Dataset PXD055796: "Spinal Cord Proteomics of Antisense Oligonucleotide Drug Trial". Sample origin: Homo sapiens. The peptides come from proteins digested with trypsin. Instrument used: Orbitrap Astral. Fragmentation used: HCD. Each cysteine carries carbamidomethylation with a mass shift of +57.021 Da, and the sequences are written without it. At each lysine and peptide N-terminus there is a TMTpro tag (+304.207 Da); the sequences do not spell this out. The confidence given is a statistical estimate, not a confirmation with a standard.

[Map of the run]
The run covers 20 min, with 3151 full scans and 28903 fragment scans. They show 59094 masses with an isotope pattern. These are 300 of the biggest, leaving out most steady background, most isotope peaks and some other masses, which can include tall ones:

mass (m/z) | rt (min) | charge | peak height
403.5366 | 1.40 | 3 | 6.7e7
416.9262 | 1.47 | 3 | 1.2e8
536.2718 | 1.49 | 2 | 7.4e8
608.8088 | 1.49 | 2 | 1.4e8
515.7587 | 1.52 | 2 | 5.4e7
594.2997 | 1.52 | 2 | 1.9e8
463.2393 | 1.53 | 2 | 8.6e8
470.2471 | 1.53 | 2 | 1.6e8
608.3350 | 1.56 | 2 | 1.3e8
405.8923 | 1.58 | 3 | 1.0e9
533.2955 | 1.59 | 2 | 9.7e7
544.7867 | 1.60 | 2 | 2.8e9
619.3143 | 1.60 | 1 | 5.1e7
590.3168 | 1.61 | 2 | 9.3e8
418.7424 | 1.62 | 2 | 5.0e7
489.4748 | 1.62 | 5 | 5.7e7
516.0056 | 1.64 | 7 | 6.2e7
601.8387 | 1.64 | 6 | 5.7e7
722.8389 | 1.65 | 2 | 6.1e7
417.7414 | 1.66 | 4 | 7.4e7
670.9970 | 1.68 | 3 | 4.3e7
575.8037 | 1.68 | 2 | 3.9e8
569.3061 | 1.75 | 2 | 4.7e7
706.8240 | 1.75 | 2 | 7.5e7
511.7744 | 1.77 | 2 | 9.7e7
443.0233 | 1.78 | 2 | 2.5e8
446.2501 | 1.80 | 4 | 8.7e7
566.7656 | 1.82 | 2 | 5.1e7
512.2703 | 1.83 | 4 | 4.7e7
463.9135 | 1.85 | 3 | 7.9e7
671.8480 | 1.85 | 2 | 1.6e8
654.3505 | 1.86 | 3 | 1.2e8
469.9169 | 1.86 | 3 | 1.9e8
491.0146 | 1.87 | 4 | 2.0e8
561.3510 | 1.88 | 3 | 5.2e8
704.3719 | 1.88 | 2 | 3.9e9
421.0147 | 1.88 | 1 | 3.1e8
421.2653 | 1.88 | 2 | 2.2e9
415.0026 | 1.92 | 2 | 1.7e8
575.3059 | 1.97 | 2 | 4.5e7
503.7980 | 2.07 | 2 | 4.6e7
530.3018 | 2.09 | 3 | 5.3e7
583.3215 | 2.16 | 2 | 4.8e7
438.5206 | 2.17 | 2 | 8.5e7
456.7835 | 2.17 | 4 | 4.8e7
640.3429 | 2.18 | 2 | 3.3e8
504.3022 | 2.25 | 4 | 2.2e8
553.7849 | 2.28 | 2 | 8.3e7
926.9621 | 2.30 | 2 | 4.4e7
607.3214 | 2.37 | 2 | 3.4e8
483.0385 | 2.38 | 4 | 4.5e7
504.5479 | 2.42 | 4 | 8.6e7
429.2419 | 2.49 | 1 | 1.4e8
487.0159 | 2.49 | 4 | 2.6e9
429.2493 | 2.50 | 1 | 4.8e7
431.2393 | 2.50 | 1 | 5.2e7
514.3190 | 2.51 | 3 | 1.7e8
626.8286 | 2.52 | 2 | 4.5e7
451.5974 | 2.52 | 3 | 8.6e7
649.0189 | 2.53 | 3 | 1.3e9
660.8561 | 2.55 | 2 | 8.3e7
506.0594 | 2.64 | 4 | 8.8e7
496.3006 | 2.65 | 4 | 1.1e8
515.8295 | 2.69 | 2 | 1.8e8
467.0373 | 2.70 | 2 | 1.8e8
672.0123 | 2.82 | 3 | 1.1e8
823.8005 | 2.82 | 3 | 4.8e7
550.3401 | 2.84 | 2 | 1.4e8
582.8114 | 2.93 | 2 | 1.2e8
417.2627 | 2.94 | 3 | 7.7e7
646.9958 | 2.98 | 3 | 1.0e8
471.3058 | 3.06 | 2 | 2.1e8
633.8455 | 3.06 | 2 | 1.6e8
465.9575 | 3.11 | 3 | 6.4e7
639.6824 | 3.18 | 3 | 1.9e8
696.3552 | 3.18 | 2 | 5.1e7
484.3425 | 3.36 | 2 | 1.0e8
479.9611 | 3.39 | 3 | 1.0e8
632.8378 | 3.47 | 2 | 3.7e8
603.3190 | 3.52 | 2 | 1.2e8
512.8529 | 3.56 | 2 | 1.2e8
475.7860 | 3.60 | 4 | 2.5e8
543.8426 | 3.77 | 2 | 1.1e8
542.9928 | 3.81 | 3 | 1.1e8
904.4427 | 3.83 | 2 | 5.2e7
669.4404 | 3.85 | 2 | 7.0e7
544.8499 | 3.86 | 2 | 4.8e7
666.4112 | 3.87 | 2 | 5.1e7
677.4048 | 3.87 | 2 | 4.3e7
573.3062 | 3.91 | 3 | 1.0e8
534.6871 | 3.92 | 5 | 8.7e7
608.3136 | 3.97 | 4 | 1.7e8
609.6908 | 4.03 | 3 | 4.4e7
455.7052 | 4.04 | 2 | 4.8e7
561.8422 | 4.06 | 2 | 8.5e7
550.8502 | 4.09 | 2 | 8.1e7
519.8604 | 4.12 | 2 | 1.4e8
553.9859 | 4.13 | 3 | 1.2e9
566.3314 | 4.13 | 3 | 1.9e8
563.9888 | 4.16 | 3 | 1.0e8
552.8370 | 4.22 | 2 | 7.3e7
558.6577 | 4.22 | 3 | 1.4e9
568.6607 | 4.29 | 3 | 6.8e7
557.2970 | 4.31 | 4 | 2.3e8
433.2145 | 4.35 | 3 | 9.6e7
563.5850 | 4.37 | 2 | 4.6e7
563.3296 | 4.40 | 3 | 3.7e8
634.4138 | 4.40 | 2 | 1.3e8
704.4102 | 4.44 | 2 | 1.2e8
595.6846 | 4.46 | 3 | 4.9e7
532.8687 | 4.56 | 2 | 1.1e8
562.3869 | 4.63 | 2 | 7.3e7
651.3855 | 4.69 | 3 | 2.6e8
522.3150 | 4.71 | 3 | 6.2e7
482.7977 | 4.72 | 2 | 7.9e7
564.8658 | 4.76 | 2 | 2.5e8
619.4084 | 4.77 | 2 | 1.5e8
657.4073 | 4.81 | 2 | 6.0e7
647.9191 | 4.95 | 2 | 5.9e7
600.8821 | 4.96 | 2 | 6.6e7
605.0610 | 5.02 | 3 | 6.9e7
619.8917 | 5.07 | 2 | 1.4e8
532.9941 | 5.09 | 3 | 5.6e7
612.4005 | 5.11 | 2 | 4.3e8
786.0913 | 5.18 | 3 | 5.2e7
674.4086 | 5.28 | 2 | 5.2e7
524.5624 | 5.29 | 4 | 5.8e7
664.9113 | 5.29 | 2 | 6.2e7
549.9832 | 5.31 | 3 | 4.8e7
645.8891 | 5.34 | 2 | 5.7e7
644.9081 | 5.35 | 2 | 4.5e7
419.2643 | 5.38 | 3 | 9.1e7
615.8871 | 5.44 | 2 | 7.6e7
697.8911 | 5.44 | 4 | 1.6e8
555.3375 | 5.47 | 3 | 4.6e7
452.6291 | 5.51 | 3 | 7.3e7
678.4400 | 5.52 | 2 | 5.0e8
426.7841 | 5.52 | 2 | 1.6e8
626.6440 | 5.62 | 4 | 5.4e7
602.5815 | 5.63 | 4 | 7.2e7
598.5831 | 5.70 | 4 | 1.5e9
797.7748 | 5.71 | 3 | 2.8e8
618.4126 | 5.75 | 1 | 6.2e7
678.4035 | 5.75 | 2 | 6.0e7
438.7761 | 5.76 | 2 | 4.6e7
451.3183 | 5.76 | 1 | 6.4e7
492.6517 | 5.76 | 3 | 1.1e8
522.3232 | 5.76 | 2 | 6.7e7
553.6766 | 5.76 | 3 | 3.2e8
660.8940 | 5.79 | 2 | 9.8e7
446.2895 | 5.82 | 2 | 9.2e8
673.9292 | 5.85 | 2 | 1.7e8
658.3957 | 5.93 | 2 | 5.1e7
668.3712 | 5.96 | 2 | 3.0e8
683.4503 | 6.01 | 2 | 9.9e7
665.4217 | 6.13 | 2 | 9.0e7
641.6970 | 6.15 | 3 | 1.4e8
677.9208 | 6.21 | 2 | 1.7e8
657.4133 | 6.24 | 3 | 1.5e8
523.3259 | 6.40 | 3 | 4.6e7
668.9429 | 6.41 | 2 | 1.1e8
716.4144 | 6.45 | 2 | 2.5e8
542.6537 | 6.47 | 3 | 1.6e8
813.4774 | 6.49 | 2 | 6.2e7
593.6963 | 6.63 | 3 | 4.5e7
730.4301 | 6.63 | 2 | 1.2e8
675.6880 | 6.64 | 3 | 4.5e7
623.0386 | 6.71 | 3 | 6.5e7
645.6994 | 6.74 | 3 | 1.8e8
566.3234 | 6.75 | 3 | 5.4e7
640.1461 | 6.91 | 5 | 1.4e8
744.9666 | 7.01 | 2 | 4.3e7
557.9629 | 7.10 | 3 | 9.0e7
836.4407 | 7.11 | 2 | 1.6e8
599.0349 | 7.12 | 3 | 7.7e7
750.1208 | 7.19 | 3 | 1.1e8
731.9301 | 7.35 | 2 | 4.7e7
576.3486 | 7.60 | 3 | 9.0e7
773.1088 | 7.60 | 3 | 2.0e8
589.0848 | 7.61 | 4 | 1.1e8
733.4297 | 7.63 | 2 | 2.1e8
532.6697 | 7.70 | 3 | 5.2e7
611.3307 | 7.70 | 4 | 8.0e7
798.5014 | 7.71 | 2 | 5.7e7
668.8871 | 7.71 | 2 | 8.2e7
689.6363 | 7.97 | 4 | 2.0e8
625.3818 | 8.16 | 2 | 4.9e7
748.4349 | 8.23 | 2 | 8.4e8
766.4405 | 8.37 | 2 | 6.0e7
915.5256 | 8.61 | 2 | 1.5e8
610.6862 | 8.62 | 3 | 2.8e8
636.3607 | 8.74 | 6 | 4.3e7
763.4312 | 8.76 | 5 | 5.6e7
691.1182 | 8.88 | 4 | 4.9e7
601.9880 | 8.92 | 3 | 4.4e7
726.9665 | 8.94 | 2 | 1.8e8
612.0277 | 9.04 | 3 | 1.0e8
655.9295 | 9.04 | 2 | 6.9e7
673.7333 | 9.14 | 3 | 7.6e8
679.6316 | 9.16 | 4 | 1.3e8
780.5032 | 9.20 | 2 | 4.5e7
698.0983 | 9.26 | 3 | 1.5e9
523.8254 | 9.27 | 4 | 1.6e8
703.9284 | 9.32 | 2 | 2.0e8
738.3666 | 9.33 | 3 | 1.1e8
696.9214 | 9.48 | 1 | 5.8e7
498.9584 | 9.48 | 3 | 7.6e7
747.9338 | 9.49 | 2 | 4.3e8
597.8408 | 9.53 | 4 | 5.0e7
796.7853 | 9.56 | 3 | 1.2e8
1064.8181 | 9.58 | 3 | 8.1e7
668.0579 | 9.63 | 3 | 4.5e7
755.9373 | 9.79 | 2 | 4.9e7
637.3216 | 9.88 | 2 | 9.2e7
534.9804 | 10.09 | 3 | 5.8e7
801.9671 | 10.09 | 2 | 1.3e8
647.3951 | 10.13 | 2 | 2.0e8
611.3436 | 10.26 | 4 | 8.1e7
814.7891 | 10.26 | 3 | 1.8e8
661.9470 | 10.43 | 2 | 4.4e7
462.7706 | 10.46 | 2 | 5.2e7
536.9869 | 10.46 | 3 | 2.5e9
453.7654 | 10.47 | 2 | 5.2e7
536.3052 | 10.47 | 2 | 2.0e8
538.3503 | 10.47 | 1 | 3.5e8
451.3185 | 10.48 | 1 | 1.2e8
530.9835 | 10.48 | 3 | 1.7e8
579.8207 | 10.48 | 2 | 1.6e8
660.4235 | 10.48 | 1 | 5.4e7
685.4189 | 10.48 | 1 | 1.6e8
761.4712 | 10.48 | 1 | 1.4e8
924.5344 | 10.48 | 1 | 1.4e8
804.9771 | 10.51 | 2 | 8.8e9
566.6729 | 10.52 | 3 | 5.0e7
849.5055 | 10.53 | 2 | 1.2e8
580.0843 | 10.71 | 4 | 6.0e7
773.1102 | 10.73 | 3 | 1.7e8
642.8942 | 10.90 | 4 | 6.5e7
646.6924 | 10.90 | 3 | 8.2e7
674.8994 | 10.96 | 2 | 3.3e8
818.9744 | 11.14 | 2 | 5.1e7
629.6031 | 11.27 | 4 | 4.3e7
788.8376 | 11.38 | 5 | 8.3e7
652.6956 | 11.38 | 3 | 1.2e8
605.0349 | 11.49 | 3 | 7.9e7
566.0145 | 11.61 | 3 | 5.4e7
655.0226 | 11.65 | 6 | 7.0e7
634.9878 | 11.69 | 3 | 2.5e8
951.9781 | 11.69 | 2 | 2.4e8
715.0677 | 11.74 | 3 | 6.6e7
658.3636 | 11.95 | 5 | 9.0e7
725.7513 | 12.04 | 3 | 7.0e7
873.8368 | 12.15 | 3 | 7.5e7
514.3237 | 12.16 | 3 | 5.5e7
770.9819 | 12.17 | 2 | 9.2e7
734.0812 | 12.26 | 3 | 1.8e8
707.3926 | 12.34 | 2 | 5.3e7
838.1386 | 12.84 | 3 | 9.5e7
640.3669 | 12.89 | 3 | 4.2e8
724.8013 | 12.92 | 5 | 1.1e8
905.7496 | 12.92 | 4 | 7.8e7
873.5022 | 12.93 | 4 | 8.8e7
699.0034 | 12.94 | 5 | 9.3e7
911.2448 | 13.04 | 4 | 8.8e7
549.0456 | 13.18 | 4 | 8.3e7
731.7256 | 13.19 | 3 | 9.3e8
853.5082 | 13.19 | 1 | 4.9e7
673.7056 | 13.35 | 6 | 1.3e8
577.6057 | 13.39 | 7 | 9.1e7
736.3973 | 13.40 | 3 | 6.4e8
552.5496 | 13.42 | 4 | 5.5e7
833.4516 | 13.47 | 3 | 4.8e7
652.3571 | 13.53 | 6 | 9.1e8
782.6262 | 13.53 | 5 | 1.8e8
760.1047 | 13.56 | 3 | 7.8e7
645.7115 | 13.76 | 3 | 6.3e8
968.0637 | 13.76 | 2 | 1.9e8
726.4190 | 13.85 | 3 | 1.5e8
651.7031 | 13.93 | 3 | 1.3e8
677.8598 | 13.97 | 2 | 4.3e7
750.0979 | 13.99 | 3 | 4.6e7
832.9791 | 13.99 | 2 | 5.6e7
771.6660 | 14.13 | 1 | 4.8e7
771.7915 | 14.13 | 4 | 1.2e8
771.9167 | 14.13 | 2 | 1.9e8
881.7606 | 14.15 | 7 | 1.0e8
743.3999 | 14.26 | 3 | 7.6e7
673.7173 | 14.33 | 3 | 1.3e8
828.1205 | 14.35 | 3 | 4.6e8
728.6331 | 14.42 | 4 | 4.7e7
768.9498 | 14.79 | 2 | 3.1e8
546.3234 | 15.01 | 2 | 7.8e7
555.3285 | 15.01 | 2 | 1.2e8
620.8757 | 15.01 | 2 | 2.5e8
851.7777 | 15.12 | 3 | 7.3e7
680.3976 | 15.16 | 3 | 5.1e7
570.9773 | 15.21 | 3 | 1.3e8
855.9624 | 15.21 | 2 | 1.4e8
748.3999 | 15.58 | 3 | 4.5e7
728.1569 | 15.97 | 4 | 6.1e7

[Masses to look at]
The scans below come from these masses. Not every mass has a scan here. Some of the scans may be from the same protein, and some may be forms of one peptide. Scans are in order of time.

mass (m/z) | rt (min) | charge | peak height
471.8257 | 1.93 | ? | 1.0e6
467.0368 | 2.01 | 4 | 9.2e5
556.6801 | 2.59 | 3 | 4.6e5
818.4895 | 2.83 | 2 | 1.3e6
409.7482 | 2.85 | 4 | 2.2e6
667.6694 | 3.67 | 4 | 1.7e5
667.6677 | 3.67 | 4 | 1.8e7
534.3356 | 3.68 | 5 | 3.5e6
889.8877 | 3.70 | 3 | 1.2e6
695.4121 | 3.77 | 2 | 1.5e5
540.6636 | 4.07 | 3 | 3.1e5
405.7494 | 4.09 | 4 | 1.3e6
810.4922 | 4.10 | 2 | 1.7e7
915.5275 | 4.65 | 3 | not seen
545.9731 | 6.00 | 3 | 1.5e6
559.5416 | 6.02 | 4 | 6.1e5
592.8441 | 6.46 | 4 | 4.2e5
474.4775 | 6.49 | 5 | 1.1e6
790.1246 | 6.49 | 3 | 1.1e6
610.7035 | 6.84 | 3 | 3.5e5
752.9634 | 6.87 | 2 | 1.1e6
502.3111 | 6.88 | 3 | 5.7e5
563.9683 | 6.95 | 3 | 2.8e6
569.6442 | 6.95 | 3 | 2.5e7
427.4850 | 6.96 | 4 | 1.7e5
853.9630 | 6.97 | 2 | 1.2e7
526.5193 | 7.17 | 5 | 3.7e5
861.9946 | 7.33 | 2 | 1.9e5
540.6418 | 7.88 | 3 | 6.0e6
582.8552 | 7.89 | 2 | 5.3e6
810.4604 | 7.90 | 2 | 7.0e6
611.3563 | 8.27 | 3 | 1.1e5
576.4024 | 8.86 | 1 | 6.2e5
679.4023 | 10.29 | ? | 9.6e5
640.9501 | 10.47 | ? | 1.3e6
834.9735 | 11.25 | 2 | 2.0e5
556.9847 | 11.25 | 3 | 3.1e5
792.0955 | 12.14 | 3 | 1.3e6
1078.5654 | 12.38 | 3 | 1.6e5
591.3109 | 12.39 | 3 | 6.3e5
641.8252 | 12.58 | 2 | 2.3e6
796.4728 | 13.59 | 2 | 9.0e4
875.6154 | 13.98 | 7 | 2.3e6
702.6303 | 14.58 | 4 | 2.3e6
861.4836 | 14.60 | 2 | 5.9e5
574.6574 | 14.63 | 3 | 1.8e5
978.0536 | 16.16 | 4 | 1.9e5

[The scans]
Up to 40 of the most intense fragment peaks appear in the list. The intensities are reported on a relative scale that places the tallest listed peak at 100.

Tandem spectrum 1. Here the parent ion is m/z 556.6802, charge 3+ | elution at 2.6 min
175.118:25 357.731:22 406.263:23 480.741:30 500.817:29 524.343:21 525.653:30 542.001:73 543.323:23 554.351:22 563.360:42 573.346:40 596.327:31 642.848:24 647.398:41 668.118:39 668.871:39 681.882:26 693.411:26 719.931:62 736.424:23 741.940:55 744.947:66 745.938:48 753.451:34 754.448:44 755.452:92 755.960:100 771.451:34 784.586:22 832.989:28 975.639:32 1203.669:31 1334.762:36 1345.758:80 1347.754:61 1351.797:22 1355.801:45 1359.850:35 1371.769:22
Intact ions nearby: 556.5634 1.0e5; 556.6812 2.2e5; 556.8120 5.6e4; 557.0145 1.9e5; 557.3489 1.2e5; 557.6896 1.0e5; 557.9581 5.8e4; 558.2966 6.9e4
Matched peaks: {"175.118": "y1", "543.323": "y5", "975.639": "y6", "406.263": "b1", "693.411": "b4", "563.360": "b5^2+", "647.398": "b7^2+", "554.351": "b5-18^2+"}
Leading candidate: TSSLKPAVTR [90%]
Source protein: Cotranscriptional regulator ARB2A (ARB2A, Q8WUF8)

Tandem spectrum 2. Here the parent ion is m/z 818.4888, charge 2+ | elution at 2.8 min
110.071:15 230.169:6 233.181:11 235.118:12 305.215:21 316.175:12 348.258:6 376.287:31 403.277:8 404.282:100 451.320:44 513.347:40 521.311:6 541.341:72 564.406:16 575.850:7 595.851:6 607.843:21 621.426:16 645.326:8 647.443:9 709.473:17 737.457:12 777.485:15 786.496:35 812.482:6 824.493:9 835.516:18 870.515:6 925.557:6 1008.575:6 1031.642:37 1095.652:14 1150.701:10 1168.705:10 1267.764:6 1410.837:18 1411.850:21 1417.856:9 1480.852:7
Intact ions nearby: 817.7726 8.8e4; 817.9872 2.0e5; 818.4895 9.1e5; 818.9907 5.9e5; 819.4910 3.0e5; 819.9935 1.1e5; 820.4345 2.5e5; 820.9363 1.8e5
Matched peaks: {"451.320": "y1", "564.406": "y2", "812.482": "y4", "1095.652": "y7", "404.282": "b1", "541.341": "b2", "737.457": "b4", "824.493": "b5", "925.557": "b6", "647.443": "y3-64", "835.516": "y5-64", "1031.642": "y7-64", "1168.705": "y8-64", "607.843": "y8-18^2+", "1008.575": "b7-64", "376.287": "a1", "513.347": "a2", "709.473": "a4", "786.496": "precursor-64^2+", "235.118": "internal HP", "645.326": "internal PVSTM[+15.9949]I", "110.071": "imm(H)", "305.215": "whole tag"}
Leading candidate: VHPVSTM[+15.9949]IK [99%]
Source protein: L-lactate dehydrogenase A chain (LDHA, P00338)

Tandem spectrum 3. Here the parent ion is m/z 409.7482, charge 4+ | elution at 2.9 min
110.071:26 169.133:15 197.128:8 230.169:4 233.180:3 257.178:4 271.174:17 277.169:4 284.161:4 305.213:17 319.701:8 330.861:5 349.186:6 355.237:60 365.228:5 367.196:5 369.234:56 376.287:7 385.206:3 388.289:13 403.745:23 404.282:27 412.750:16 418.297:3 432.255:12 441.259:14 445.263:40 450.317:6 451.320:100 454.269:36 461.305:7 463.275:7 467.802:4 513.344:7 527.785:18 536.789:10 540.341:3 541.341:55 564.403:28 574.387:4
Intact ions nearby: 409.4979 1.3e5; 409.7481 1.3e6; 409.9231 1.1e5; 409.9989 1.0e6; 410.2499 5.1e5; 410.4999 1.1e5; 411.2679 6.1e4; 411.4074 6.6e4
Same neutral mass as scan 2, in a different charge state and at about the same time. The peaks in common include scan 2's b1, b2, y1 and y2.
Matched peaks: {"451.320": "y1", "564.403": "y2", "404.282": "b1", "541.341": "b2", "271.174": "b2^2+", "319.701": "b3^2+", "369.234": "b4^2+", "412.750": "b5^2+", "463.275": "b6^2+", "536.789": "b7^2+", "441.259": "y5-18^2+", "403.745": "b5-18^2+", "454.269": "b6-18^2+", "527.785": "b7-18^2+", "376.287": "a1", "513.344": "a2", "169.133": "internal PV-28", "197.128": "internal PV", "284.161": "internal PVS", "385.206": "internal PVST", "110.071": "imm(H)", "305.213": "whole tag"}
Leading candidate: VHPVSTM[+15.9949]IK [99%]
Source protein: L-lactate dehydrogenase A chain (LDHA, P00338)

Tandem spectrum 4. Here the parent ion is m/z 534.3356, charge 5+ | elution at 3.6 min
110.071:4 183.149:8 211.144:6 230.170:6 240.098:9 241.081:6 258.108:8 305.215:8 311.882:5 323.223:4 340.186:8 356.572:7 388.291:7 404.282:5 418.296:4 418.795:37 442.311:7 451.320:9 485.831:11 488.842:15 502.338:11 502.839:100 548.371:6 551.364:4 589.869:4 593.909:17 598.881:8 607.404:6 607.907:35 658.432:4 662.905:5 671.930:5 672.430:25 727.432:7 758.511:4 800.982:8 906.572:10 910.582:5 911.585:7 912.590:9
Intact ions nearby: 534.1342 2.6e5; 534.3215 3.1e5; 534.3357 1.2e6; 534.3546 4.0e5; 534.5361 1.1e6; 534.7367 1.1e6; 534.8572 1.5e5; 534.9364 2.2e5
Matched peaks: {"451.320": "y1", "442.311": "y2^2+", "485.831": "y3^2+", "356.572": "y4^3+", "598.881": "y5^2+", "662.905": "y6^2+", "727.432": "y7^2+", "404.282": "b1", "418.795": "b2^2+", "502.839": "b4^2+", "551.364": "b5^2+", "607.907": "b6^2+", "672.430": "b7^2+", "800.982": "b9^2+", "589.869": "y5-18^2+", "183.149": "internal PI-28", "211.144": "internal PI", "240.098": "internal EQ-18", "258.108": "internal EQ", "340.186": "internal PIE", "305.215": "whole tag"}
Leading candidate: VKPAPIEQEPSKK [99%]
Source protein: Serine--tRNA ligase, cytoplasmic (SARS1, P49591)

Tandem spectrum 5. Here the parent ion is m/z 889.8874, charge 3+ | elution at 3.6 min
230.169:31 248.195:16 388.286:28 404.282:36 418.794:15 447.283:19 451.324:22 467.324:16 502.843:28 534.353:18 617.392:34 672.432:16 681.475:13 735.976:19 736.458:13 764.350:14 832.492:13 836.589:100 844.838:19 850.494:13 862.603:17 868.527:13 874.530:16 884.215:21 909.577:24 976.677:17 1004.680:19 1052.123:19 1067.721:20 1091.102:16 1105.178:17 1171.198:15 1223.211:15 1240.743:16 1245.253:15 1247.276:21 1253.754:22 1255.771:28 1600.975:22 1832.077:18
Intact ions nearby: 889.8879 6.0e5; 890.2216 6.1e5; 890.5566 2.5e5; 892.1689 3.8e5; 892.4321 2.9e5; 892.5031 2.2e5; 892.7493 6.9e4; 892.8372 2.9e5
Same neutral mass as scan 4, in a different charge state and at about the same time. The peaks in common include scan 4's b1, b2^2+, b4^2+, b7^2+ and y1.
Matched peaks: {"451.324": "y1", "1067.721": "y4", "534.353": "y4^2+", "832.492": "y9^2+", "1832.077": "y11", "404.282": "b1", "836.589": "b2", "418.794": "b2^2+", "467.324": "b3^2+", "1004.680": "b4", "502.843": "b4^2+", "672.432": "b7^2+", "736.458": "b8^2+", "1600.975": "b9", "976.677": "a4", "884.215": "precursor-17^3+", "617.392": "internal PSK"}
Leading candidate: VKPAPIEQEPSKK [99%]
Source protein: Serine--tRNA ligase, cytoplasmic (SARS1, P49591)

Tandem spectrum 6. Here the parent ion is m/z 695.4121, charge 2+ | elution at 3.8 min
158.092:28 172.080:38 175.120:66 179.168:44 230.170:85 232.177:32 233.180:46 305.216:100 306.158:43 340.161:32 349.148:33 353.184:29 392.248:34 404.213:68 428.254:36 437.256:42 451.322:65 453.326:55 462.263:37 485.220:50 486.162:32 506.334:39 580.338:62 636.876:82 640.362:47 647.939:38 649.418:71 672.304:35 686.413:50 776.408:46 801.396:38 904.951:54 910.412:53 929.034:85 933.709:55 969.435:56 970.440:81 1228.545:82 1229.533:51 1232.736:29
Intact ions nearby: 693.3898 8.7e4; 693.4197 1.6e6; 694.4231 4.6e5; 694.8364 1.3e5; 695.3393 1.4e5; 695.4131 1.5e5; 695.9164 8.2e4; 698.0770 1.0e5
Matched peaks: {"451.322": "y1", "649.418": "y3", "392.248": "b1", "640.362": "b3", "686.413": "precursor-18^2+", "305.216": "whole tag"}
Leading candidate: SFTTPTK [90%]
Source protein: Serine/threonine-protein kinase MRCK alpha (CDC42BPA, Q5VT25) (or a close relative)

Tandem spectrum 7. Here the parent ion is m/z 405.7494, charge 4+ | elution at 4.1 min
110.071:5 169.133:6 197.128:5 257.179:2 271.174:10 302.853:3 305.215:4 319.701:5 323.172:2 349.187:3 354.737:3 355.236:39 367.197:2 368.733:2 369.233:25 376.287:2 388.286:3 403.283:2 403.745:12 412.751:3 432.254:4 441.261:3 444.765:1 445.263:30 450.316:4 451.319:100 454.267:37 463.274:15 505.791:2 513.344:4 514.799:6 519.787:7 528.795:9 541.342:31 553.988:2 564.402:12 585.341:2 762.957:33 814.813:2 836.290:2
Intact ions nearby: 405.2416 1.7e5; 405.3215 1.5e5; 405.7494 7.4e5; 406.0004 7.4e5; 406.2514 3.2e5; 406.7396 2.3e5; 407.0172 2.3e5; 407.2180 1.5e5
Against scan 2, the neutral mass is about 15.99 Da lighter. Shared peaks include that scan's b2, y1 and y2.
Matched peaks: {"451.319": "y1", "564.402": "y2", "541.342": "b2", "271.174": "b2^2+", "319.701": "b3^2+", "369.233": "b4^2+", "412.751": "b5^2+", "463.274": "b6^2+", "528.795": "b7^2+", "585.341": "b8^2+", "403.745": "b5-18^2+", "454.267": "b6-18^2+", "519.787": "b7-18^2+", "376.287": "a1", "513.344": "a2", "169.133": "internal PV-28", "197.128": "internal PV", "110.071": "imm(H)", "305.215": "whole tag"}
Leading candidate: VHPVSTMIK [99%]
Source protein: L-lactate dehydrogenase A chain (LDHA, P00338)

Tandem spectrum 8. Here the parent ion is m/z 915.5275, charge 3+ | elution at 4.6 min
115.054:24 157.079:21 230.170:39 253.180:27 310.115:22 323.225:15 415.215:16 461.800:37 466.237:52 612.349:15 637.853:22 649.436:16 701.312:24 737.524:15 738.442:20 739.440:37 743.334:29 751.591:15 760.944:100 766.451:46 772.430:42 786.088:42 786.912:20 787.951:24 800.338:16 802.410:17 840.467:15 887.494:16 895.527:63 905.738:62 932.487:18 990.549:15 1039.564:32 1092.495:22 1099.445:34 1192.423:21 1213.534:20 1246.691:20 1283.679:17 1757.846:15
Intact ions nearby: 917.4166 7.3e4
Matched peaks: none made
Leading candidate: no confident match

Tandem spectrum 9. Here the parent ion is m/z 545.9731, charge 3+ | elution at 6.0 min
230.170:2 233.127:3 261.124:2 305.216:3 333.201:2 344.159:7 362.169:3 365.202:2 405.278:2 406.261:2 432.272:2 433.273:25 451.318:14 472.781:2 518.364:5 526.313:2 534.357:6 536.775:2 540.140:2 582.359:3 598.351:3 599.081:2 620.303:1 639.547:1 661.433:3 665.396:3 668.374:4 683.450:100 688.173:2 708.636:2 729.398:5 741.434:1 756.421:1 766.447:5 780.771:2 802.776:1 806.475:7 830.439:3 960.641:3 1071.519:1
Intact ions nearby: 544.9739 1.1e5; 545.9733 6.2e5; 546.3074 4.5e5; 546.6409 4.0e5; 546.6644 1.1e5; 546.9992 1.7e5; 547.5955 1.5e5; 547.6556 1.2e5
Matched peaks: {"451.318": "y1", "582.359": "y2", "729.398": "y3", "365.202": "y3^2+", "830.439": "y4", "433.273": "b1", "806.475": "b4", "665.396": "y3-64", "333.201": "y3-64^2+", "766.447": "y4-64", "536.775": "y6-18^2+", "405.278": "a1", "518.364": "a2", "344.159": "internal PYT-18", "362.169": "internal PYT", "305.216": "whole tag"}
Leading candidate: QIPYTM[+15.9949]MK [65%] / QIPYTMM[+15.9949]K [30%]
These differ only in where the modification sits.
Source protein: Solute carrier family 25 member 3 (SLC25A3, Q00325)

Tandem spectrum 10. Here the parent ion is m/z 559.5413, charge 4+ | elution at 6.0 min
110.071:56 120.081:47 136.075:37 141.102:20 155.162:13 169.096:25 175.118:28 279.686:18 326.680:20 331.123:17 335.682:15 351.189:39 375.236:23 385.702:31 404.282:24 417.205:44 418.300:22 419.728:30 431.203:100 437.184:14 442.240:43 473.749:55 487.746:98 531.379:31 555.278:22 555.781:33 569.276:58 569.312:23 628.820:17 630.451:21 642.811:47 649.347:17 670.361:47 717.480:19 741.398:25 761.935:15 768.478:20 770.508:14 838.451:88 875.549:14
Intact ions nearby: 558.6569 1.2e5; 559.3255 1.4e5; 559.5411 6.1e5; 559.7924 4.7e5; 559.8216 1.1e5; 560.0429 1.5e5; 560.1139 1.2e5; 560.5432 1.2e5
Matched peaks: {"175.118": "y1", "375.236": "y3", "569.312": "y5", "670.361": "y6", "335.682": "y6^2+", "741.398": "y7", "838.451": "y8", "419.728": "y8^2+", "404.282": "b1", "351.189": "b3^2+", "431.203": "b4^2+", "487.746": "b5^2+", "569.276": "b6^2+", "642.811": "b7^2+", "326.680": "y6-18^2+", "141.102": "internal PA-28", "169.096": "internal PA", "437.184": "internal CLY", "110.071": "imm(H)", "120.081": "imm(F)", "136.075": "imm(Y)"}
Leading candidate: VHCCLYFIPATGHSLR [99%]
Source protein: Septin-9 (SEPTIN9, Q9UHD8)

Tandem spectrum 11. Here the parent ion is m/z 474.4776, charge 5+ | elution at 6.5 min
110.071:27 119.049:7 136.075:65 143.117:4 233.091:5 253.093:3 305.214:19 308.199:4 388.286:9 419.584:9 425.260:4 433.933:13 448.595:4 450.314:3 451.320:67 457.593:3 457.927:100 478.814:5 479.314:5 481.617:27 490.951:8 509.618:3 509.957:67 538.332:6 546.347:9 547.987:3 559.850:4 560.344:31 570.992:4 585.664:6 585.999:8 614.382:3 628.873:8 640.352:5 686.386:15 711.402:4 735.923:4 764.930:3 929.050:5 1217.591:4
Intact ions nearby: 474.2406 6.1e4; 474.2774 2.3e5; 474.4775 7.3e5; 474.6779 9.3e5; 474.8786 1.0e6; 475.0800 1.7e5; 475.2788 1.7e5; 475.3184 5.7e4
Matched peaks: {"451.320": "y1", "614.382": "y2", "478.814": "b6^2+", "560.344": "b7^2+", "628.873": "b8^2+", "419.584": "b8^3+", "686.386": "b9^2+", "457.927": "b9^3+", "735.923": "b10^2+", "490.951": "b10^3+", "509.957": "b11^3+", "585.664": "b13^3+", "711.402": "y3-17", "253.093": "internal HD", "110.071": "imm(H)", "136.075": "imm(Y)", "305.214": "whole tag", "479.314": "b6^2+ iso1", "585.999": "b13^3+ iso1"}
Leading candidate: RPAILTYHDVGLNYK [99%]
Source protein: Protein NDRG2 (NDRG2, Q9UN36)

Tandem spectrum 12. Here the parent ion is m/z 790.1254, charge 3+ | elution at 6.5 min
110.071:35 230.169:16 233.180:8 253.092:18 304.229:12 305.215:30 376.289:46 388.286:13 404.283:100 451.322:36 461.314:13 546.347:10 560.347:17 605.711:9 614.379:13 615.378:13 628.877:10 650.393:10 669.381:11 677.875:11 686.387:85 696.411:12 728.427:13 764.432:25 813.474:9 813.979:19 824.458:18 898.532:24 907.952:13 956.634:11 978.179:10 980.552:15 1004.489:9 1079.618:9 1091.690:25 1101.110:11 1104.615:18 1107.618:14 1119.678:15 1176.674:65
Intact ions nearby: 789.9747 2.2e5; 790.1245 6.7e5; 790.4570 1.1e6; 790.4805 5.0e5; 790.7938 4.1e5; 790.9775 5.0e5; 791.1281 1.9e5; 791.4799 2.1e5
Same neutral mass as scan 11, in a different charge state and at about the same time. Shared peaks include scan 11's b7^2+, b8^2+, b9^2+, y1 and y2.
Matched peaks: {"451.322": "y1", "614.379": "y2", "728.427": "y3", "898.532": "y5", "461.314": "b1", "956.634": "b6", "1119.678": "b7", "560.347": "b7^2+", "628.877": "b8^2+", "686.387": "b9^2+", "764.432": "b11^2+", "677.875": "b9-17^2+", "1091.690": "a7", "110.071": "imm(H)", "305.215": "whole tag"}
Leading candidate: RPAILTYHDVGLNYK [99%]
Source protein: Protein NDRG2 (NDRG2, Q9UN36)

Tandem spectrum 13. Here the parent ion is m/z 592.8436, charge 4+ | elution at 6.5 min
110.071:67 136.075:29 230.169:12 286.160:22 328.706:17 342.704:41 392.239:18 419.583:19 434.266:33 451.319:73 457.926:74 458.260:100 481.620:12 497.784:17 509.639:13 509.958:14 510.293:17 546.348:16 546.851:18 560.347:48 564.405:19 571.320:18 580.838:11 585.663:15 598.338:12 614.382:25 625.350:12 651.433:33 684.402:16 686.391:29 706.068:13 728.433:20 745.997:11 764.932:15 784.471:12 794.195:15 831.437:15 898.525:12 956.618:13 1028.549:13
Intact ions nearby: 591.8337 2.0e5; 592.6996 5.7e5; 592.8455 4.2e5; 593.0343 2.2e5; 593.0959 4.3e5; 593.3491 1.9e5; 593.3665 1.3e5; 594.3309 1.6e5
Same neutral mass as scan 11, in a different charge state and at about the same time. Shared peaks include that scan's b7^2+, b8^3+, b9^2+, b9^3+, b11^3+, b13^3+, y1 and y2.
Matched peaks: {"451.319": "y1", "614.382": "y2", "728.433": "y3", "898.525": "y5", "625.350": "y8^2+", "956.618": "b6", "560.347": "b7^2+", "419.583": "b8^3+", "686.391": "b9^2+", "457.926": "b9^3+", "509.958": "b11^3+", "585.663": "b13^3+", "110.071": "imm(H)", "136.075": "imm(Y)", "458.260": "b9^3+ iso1", "510.293": "b11^3+ iso1"}
Leading candidate: RPAILTYHDVGLNYK [99%]
Source protein: Protein NDRG2 (NDRG2, Q9UN36)

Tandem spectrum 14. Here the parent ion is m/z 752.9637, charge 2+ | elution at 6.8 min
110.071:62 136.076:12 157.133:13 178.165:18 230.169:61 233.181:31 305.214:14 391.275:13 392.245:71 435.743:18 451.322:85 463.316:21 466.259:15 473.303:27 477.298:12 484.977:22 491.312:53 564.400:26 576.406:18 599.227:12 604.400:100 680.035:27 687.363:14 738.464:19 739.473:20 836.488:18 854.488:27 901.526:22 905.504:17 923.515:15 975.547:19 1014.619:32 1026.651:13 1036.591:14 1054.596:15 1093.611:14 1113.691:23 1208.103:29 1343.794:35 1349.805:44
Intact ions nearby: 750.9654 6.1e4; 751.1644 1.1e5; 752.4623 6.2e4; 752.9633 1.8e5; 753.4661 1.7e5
Matched peaks: {"451.322": "y1", "564.400": "y2", "738.464": "y4", "901.526": "y5", "1014.619": "y6", "1113.691": "y7", "392.245": "b1", "491.312": "b2", "604.400": "b3", "854.488": "b5", "1054.596": "b7", "473.303": "b2-18", "836.488": "b5-18", "923.515": "b6-18", "1036.591": "b7-18", "463.316": "a2", "576.406": "a3", "136.076": "imm(Y)", "305.214": "whole tag"}
Leading candidate: SVIYSSLK [99%]
Source protein: Isoform 2 of Phosphatidate cytidylyltransferase, mitochondrial (TAMM41, Q96BW9-2) (or a close relative)

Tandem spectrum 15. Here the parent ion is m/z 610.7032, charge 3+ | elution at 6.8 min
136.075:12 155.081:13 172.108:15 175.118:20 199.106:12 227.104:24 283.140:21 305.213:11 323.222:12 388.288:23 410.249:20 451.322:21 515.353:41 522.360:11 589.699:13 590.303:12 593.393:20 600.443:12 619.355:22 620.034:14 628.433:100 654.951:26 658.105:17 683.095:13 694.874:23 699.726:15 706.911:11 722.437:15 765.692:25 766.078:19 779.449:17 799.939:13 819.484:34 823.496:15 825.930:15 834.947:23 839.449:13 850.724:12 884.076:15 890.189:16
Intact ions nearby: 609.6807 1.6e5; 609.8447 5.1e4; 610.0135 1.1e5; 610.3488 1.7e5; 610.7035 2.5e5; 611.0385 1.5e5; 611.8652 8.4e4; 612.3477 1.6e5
Matched peaks: {"451.322": "y1", "522.360": "y2", "593.393": "y3", "722.437": "y4", "819.484": "y5", "410.249": "y5^2+", "515.353": "b2", "628.433": "b3", "600.443": "a3", "283.140": "internal PGQ", "305.213": "whole tag"}
Leading candidate: PLLPGQTPEAAK [99%]
Source protein: Protein NDRG2 (NDRG2, Q9UN36)

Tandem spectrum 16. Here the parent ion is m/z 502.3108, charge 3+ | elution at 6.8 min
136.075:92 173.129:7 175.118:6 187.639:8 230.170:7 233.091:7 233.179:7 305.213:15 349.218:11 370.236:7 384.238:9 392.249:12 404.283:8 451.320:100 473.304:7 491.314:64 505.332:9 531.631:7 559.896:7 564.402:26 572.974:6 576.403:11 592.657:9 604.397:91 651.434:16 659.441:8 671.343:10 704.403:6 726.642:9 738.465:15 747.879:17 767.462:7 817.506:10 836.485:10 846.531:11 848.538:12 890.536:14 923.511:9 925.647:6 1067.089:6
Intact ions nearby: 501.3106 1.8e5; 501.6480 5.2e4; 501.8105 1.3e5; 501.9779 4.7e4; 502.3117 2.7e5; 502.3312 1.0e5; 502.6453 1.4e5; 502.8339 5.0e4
The same neutral mass as scan 14, in a different charge state and at about the same time. Shared peaks include that scan's b1, b2, b3, y1, y2 and y4.
Matched peaks: {"451.320": "y1", "564.402": "y2", "651.434": "y3", "738.465": "y4", "392.249": "b1", "491.314": "b2", "604.397": "b3", "767.462": "b4", "473.304": "b2-18", "836.485": "b5-18", "923.511": "b6-18", "576.403": "a3", "136.075": "imm(Y)", "305.213": "whole tag"}
Leading candidate: SVIYSSLK [99%]
Source protein: Isoform 2 of Phosphatidate cytidylyltransferase, mitochondrial (TAMM41, Q96BW9-2) (or a close relative)

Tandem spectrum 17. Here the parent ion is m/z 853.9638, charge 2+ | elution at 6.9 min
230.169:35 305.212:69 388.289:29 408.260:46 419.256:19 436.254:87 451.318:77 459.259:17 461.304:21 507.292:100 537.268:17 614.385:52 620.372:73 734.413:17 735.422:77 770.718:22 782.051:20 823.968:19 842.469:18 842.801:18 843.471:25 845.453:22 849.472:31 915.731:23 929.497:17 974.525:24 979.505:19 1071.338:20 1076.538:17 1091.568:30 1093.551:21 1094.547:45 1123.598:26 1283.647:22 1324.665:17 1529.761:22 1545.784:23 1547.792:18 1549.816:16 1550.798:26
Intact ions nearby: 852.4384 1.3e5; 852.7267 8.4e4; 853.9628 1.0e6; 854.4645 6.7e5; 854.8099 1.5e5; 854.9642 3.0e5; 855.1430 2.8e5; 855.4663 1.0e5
Matched peaks: {"451.318": "y1", "614.385": "y2", "842.469": "y4", "436.254": "b1", "507.292": "b2", "620.372": "b3", "734.413": "b4", "979.505": "b6", "1093.551": "b7", "1076.538": "b7-17", "408.260": "a1", "845.453": "precursor-17^2+", "305.212": "whole tag"}
Leading candidate: MALNMNNYK [99%]
Source protein: Isoform 2 of Nebulette (NEBL, O76041-2)

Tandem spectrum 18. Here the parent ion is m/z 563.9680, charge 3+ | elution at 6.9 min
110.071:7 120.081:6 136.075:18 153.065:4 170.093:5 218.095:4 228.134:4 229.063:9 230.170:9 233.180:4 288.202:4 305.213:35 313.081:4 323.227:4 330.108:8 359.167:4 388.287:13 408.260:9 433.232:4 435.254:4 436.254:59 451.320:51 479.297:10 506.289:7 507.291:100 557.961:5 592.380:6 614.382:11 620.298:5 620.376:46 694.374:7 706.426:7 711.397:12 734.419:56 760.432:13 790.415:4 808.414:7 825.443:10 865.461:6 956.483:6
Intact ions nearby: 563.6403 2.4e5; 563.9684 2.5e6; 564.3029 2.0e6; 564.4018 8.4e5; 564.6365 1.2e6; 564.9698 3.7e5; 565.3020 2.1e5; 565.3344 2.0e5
Relative to scan 17, this peptide measures about 17.03 Da lighter. Recurring here: that scan's b1, b2, b3, b4, y1 and y2. Shifted by that mass: that scan's y4 to 825.443.
Matched peaks: {"451.320": "y1", "614.382": "y2", "711.397": "y3", "825.443": "y4", "956.483": "y5", "436.254": "b1", "507.291": "b2", "620.376": "b3", "734.419": "b4", "865.461": "b5", "694.374": "y3-17", "808.414": "y4-17", "408.260": "a1", "479.297": "a2", "592.380": "a3", "706.426": "a4", "557.961": "precursor-18^3+", "228.134": "internal LN", "136.075": "imm(Y)", "305.213": "whole tag"}
Leading candidate: MALNMNN[-17.0265]YK [70%] / another sequence or form [30%]
Source protein: Isoform 2 of Nebulette (NEBL, O76041-2), if the peptide is right

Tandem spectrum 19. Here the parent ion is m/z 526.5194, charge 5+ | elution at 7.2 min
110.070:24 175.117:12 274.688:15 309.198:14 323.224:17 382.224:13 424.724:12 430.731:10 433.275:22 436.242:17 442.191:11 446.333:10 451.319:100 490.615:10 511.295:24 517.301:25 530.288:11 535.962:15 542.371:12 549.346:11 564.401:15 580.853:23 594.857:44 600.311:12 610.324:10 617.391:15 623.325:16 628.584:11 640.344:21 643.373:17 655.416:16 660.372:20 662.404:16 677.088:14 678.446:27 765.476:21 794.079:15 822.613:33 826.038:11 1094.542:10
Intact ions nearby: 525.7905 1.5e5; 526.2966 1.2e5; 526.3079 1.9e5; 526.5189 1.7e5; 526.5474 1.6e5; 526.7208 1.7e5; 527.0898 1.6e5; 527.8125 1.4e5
Matched peaks: {"451.319": "y1", "542.371": "y4^2+", "655.416": "y6^2+", "433.275": "b5^2+", "594.857": "b8^2+", "660.372": "b9^2+"}
Leading candidate: LPRPPPPEMPESLKK [90%]
Source protein: Solute carrier family 25 member 3 (SLC25A3, Q00325)

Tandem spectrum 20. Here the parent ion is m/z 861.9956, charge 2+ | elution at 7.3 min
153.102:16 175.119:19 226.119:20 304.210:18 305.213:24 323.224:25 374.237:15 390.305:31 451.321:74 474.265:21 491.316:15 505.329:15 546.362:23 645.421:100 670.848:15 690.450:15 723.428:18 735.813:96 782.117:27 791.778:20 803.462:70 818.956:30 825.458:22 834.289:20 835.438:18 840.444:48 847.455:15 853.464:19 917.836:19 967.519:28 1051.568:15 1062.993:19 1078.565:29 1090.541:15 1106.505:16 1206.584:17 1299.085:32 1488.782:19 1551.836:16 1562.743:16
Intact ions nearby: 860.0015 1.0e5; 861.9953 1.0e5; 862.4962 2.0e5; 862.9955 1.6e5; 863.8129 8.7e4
Matched peaks: {"451.321": "y1", "645.421": "y3", "546.362": "b2", "853.464": "b4", "1078.565": "b6", "835.438": "b4-18", "390.305": "a1", "825.458": "a4", "305.213": "whole tag"}
Leading candidate: LQCFPQPPK [90%]
Source protein: Cytochrome P450 4F11 (CYP4F11, Q9HBI6) (or a close relative)

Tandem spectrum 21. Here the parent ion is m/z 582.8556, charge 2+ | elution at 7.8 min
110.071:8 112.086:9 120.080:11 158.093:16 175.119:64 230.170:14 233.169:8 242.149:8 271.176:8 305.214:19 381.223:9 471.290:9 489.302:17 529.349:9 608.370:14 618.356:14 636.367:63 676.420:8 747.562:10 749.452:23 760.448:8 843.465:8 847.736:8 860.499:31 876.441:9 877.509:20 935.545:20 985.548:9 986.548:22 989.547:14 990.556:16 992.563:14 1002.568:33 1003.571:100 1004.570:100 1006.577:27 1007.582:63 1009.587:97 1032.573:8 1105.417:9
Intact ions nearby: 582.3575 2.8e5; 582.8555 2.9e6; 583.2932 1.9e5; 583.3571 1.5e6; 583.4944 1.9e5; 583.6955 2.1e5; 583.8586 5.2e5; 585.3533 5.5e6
Matched peaks: {"175.119": "y1", "529.349": "y4", "676.420": "y5", "489.302": "b2", "636.367": "b3", "749.452": "b4", "877.509": "b5", "158.093": "y1-17", "271.176": "y2-17", "471.290": "b2-18", "618.356": "b3-18", "608.370": "a3", "112.086": "imm(R-17)", "120.080": "imm(F)", "305.214": "whole tag"}
Leading candidate: PSFLQLR [50%] / PSFIQIR [50%]
Leucine and isoleucine cannot be told apart here.
Source protein: Tyrosine-protein kinase CSK (CSK, P41240) (or a close relative)

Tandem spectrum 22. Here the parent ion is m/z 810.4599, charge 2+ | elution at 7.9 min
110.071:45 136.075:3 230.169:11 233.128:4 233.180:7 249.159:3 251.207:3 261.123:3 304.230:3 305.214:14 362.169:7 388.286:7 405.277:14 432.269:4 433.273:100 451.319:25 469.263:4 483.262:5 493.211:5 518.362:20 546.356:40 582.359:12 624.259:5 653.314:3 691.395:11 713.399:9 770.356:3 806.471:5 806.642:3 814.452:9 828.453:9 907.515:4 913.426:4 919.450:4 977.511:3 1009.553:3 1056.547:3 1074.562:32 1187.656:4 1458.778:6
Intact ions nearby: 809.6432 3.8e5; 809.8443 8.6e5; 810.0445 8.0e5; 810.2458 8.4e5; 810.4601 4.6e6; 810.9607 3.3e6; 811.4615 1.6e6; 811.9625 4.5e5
Matched peaks: {"451.319": "y1", "582.359": "y2", "713.399": "y3", "814.452": "y4", "977.511": "y5", "1074.562": "y6", "1187.656": "y7", "433.273": "b1", "546.356": "b2", "806.471": "b4", "907.515": "b5", "1056.547": "y6-18", "405.277": "a1", "518.362": "a2", "233.128": "internal PY-28", "261.123": "internal PY", "362.169": "internal PYT", "493.211": "internal PYTM", "136.075": "imm(Y)", "305.214": "whole tag"}
Leading candidate: QIPYTMMK [99%]
Source protein: Solute carrier family 25 member 3 (SLC25A3, Q00325)

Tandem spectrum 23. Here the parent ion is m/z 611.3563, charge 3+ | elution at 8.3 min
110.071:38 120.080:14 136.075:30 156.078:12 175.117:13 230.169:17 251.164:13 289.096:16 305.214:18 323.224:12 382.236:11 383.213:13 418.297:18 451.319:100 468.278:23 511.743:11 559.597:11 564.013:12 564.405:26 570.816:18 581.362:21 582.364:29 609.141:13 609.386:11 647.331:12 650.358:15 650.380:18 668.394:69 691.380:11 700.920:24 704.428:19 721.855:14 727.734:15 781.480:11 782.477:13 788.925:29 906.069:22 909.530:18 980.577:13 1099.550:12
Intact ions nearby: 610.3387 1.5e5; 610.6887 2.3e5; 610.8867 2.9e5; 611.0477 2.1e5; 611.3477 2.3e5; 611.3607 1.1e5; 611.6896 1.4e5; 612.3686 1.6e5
Matched peaks: {"451.319": "y1", "564.405": "y2", "468.278": "b1", "581.362": "b2", "668.394": "b3", "781.480": "b4", "909.530": "b5", "980.577": "b6", "650.380": "b3-18", "289.096": "internal CQ", "136.075": "imm(Y)", "305.214": "whole tag"}
Leading candidate: YLSIQACQIK [99%]
Source protein: Leucine-rich repeat and calponin homology domain-containing protein 1 (LRCH1, Q9Y2L9)

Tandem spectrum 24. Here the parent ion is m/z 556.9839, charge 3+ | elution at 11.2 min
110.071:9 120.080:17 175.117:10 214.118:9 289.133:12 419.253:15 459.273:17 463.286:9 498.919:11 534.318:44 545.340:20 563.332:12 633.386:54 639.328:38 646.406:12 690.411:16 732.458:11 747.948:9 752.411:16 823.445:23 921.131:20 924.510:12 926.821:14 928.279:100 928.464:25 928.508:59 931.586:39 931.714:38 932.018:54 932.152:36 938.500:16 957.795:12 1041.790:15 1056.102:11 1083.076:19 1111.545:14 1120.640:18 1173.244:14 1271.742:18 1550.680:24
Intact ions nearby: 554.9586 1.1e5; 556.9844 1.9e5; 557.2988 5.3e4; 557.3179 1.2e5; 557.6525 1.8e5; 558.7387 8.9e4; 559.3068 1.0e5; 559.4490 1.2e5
Matched peaks: {"175.117": "y1", "639.328": "y5", "752.411": "y6", "823.445": "y7", "463.286": "b2", "534.318": "b3", "633.386": "b4", "732.458": "b5", "289.133": "y2-17"}
Leading candidate: SAAVVNAIGLYMR [99%]
Source protein: Rho guanine nucleotide exchange factor 1 (ARHGEF1, Q92888)

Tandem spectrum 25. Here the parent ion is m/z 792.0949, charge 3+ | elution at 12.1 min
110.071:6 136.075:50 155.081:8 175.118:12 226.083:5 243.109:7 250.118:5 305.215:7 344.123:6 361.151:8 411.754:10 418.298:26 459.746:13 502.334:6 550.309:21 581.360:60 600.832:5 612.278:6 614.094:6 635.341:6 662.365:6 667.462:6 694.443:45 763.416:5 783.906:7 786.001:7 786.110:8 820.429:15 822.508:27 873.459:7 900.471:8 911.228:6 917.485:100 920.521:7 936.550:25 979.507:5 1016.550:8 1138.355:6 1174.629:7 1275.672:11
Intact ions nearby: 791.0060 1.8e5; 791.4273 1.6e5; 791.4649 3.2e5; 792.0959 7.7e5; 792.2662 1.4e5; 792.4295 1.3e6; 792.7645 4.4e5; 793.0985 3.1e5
Matched peaks: {"175.118": "y1", "502.334": "y4", "662.365": "y5", "763.416": "y6", "820.429": "y7", "917.485": "y8", "1016.550": "y9", "1174.629": "y11", "1275.672": "y12", "418.298": "b1", "581.360": "b2", "694.443": "b3", "822.508": "b4", "936.550": "b5", "900.471": "y8-17", "155.081": "internal PG", "243.109": "internal QN", "136.075": "imm(Y)", "305.215": "whole tag"}
Leading candidate: LYIQNYTSAVPGTCLTIR [99%]
Source protein: Sorting nexin-27 (SNX27, Q96L92)

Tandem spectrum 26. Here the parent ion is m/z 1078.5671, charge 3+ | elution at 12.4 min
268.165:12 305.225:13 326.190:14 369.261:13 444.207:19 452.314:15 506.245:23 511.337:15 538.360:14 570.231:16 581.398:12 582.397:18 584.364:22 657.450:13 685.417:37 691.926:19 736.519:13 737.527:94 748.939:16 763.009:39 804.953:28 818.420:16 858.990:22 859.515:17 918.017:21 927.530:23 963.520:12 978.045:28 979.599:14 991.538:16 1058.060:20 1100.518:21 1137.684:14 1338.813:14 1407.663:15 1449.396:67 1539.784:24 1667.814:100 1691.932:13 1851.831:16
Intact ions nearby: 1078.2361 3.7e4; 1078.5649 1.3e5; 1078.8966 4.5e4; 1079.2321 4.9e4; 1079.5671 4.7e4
Matched peaks: {"538.360": "y2", "685.417": "y3", "1851.831": "y12", "737.527": "b1", "369.261": "b1^2+", "584.364": "b4^2+", "991.538": "b11^2+", "918.017": "b10-18^2+", "444.207": "internal TNEV"}
Leading candidate: KPWFLTNEVEECENYFSK selected as M+1 [40%] / another sequence or form [60%]
Source protein: NAD-capped RNA hydrolase NUDT12 (NUDT12, Q9BQG2), if the peptide is right

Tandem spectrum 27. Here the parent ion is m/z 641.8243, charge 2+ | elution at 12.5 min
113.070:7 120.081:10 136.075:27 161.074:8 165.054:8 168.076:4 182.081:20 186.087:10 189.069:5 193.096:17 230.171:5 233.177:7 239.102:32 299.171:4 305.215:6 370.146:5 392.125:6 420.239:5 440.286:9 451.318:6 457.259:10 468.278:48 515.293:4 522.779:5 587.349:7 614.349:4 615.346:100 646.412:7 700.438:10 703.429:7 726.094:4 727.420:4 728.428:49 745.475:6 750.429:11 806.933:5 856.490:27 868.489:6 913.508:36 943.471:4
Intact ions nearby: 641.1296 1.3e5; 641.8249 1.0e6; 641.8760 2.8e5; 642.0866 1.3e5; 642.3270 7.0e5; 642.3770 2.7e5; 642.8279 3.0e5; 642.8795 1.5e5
Matched peaks: {"182.081": "y1", "239.102": "y2", "370.146": "y3", "468.278": "b1", "615.346": "b2", "728.428": "b3", "856.490": "b4", "913.508": "b5", "440.286": "a1", "587.349": "a2", "700.438": "a3", "161.074": "internal GM-28", "186.087": "internal QG", "189.069": "internal GM", "299.171": "internal LQG", "120.081": "imm(F)", "136.075": "imm(Y)", "305.215": "whole tag"}
Leading candidate: YFLQGMGY [99%]
Source protein: Protein NDRG2 (NDRG2, Q9UN36) (or a close relative)

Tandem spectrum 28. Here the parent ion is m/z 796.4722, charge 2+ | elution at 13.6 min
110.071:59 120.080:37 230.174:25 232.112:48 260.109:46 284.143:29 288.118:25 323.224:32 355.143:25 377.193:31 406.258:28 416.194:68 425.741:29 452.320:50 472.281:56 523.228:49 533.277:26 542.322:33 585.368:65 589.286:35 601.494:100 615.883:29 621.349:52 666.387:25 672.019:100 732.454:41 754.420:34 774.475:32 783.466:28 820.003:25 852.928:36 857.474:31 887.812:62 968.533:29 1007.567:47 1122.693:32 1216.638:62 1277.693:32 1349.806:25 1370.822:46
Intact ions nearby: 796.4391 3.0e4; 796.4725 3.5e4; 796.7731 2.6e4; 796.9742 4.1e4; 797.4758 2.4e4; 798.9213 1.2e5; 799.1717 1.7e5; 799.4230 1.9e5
Matched peaks: {"472.281": "y4", "585.368": "y5", "406.258": "b1", "666.387": "b3", "1007.567": "b6"}
Leading candidate: TM[+15.9949]LLLDILPSR [90%]
Source protein: Death domain-containing protein CRADD (CRADD, P78560)

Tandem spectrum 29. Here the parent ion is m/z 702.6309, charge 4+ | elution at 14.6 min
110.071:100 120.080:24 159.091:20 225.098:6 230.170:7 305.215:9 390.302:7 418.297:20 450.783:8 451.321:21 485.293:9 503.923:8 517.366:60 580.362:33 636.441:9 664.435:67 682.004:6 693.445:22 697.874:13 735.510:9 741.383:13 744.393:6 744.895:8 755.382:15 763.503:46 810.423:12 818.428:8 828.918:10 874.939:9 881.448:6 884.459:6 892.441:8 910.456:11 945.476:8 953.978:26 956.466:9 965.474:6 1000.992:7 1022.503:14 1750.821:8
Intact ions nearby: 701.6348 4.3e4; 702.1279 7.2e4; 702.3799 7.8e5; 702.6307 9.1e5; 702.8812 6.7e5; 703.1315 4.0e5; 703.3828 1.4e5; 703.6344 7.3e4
Matched peaks: none made
Leading candidate: no confident match

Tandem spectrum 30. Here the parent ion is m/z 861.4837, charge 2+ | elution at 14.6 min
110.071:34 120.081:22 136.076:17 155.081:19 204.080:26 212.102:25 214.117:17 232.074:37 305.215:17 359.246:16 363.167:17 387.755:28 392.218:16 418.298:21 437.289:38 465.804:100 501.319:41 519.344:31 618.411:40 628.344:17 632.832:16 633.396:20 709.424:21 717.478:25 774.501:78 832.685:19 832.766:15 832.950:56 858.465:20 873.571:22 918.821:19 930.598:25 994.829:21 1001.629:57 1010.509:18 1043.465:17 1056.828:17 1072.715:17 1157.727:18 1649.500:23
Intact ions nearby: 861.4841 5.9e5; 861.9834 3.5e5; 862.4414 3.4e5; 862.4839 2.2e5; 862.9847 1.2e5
Matched peaks: {"363.167": "y3", "418.298": "b1", "519.344": "b2", "618.411": "b3", "717.478": "b4", "774.501": "b5", "873.571": "b6", "930.598": "b7", "1001.629": "b8", "1157.727": "b10", "214.117": "internal GVG", "305.215": "whole tag"}
Leading candidate: ITVVGVGAVGMACAI [99%]
Source protein: L-lactate dehydrogenase A chain (LDHA, P00338)

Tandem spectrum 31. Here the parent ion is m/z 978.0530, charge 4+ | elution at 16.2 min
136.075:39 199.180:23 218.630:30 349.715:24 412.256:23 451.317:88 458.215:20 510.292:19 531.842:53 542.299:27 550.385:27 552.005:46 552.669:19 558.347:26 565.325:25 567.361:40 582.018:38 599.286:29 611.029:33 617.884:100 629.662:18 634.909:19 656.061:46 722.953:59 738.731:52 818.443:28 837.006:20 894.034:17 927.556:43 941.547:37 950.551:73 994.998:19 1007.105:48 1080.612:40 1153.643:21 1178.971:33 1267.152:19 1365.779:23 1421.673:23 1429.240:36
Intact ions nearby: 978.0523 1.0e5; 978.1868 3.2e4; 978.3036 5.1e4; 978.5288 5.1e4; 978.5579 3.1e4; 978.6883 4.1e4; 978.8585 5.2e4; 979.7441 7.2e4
Matched peaks: {"451.317": "y1", "550.385": "y2", "531.842": "b4^2+", "567.361": "b5^2+", "617.884": "b6^2+", "722.953": "b8^2+", "837.006": "b10^2+", "1080.612": "b15^2+", "950.551": "b13-18^2+", "1153.643": "b16-17^2+", "510.292": "internal PLLDA", "136.075": "imm(Y)"}
Leading candidate: KIPDATPLLDASSLEYLFAQGQYDLVK selected as M+1 [90%]
Source protein: Tyrosine-protein kinase JAK1 (JAK1, P23458)

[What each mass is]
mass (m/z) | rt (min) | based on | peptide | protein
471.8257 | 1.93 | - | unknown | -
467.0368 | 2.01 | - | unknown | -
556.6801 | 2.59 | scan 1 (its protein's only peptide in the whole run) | TSSLKPAVTR | ARB2A (rests on one peptide)
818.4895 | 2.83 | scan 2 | VHPVSTM[+15.9949]IK | LDHA
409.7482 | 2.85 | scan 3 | VHPVSTM[+15.9949]IK | LDHA
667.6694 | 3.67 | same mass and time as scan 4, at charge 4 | VKPAPIEQEPSKK | SARS1
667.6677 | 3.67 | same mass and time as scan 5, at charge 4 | VKPAPIEQEPSKK | SARS1
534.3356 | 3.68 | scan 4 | VKPAPIEQEPSKK | SARS1
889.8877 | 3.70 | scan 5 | VKPAPIEQEPSKK | SARS1
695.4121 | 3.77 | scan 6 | SFTTPTK | CDC42BPA (or a close relative)
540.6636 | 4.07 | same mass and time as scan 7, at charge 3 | VHPVSTMIK | LDHA
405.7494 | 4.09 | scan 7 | VHPVSTMIK | LDHA
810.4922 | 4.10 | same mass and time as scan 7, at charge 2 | VHPVSTMIK | LDHA
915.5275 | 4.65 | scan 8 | unknown | -
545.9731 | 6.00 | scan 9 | QIPYTM[+15.9949]MK (site uncertain) | SLC25A3
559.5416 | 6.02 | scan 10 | VHCCLYFIPATGHSLR | SEPTIN9
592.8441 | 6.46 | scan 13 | RPAILTYHDVGLNYK | NDRG2
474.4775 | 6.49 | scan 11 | RPAILTYHDVGLNYK | NDRG2
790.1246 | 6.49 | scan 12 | RPAILTYHDVGLNYK | NDRG2
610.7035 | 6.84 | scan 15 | PLLPGQTPEAAK | NDRG2
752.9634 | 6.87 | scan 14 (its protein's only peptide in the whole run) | SVIYSSLK | TAMM41 (or a close relative) (rests on one peptide)
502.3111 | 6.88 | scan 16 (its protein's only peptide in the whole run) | SVIYSSLK | TAMM41 (or a close relative) (rests on one peptide)
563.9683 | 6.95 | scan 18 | MALNMNN[-17.0265]YK (uncertain) | NEBL, if the peptide is right
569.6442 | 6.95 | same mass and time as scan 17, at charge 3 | MALNMNNYK | NEBL
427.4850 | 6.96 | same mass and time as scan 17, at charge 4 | MALNMNNYK | NEBL
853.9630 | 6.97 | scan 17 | MALNMNNYK | NEBL
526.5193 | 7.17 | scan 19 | LPRPPPPEMPESLKK | SLC25A3
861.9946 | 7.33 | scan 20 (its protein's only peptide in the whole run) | LQCFPQPPK | CYP4F11 (or a close relative) (rests on one peptide)
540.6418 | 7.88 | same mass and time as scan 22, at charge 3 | QIPYTMMK | SLC25A3
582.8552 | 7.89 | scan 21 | PSFLQLR (I or L uncertain) | CSK (or a close relative)
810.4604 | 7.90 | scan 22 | QIPYTMMK | SLC25A3
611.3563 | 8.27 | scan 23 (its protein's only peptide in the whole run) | YLSIQACQIK | LRCH1 (rests on one peptide)
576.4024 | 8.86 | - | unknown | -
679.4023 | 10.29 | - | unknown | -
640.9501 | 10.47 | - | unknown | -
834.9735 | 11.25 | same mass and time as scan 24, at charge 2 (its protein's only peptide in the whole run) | SAAVVNAIGLYMR | ARHGEF1 (rests on one peptide)
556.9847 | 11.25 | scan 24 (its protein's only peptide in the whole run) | SAAVVNAIGLYMR | ARHGEF1 (rests on one peptide)
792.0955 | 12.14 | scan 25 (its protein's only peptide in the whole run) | LYIQNYTSAVPGTCLTIR | SNX27 (rests on one peptide)
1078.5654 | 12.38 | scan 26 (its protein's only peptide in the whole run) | KPWFLTNEVEECENYFSK selected as M+1 (only a guess) | NUDT12, if the peptide is right (rests on one peptide)
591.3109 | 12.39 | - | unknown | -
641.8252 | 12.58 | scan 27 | YFLQGMGY | NDRG2 (or a close relative)
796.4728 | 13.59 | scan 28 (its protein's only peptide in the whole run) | TM[+15.9949]LLLDILPSR | CRADD (rests on one peptide)
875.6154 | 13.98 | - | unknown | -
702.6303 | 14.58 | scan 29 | unknown | -
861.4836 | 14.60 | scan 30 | ITVVGVGAVGMACAI | LDHA
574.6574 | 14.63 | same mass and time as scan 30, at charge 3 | ITVVGVGAVGMACAI | LDHA
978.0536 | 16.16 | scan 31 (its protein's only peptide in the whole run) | KIPDATPLLDASSLEYLFAQGQYDLVK selected as M+1 | JAK1 (rests on one peptide)

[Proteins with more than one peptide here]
- Scans 2, 3, 7 and 30: 2 peptides of L-lactate dehydrogenase A chain (LDHA, P00338). These scans cover residues 23-37 and 270-278 of its 332 residues.
- Scans 9, 19 and 22: 2 peptides of Solute carrier family 25 member 3 (SLC25A3, Q00325). These scans cover residues 227-234 and 342-356 of its 362 residues.
- Scans 11, 12, 13, 15 and 27: 3 peptides of Protein NDRG2 (NDRG2, Q9UN36). These scans cover residues 14-25, 62-76 and 309-316 of its 371 residues. 1 of the peptides could also come from a close relative.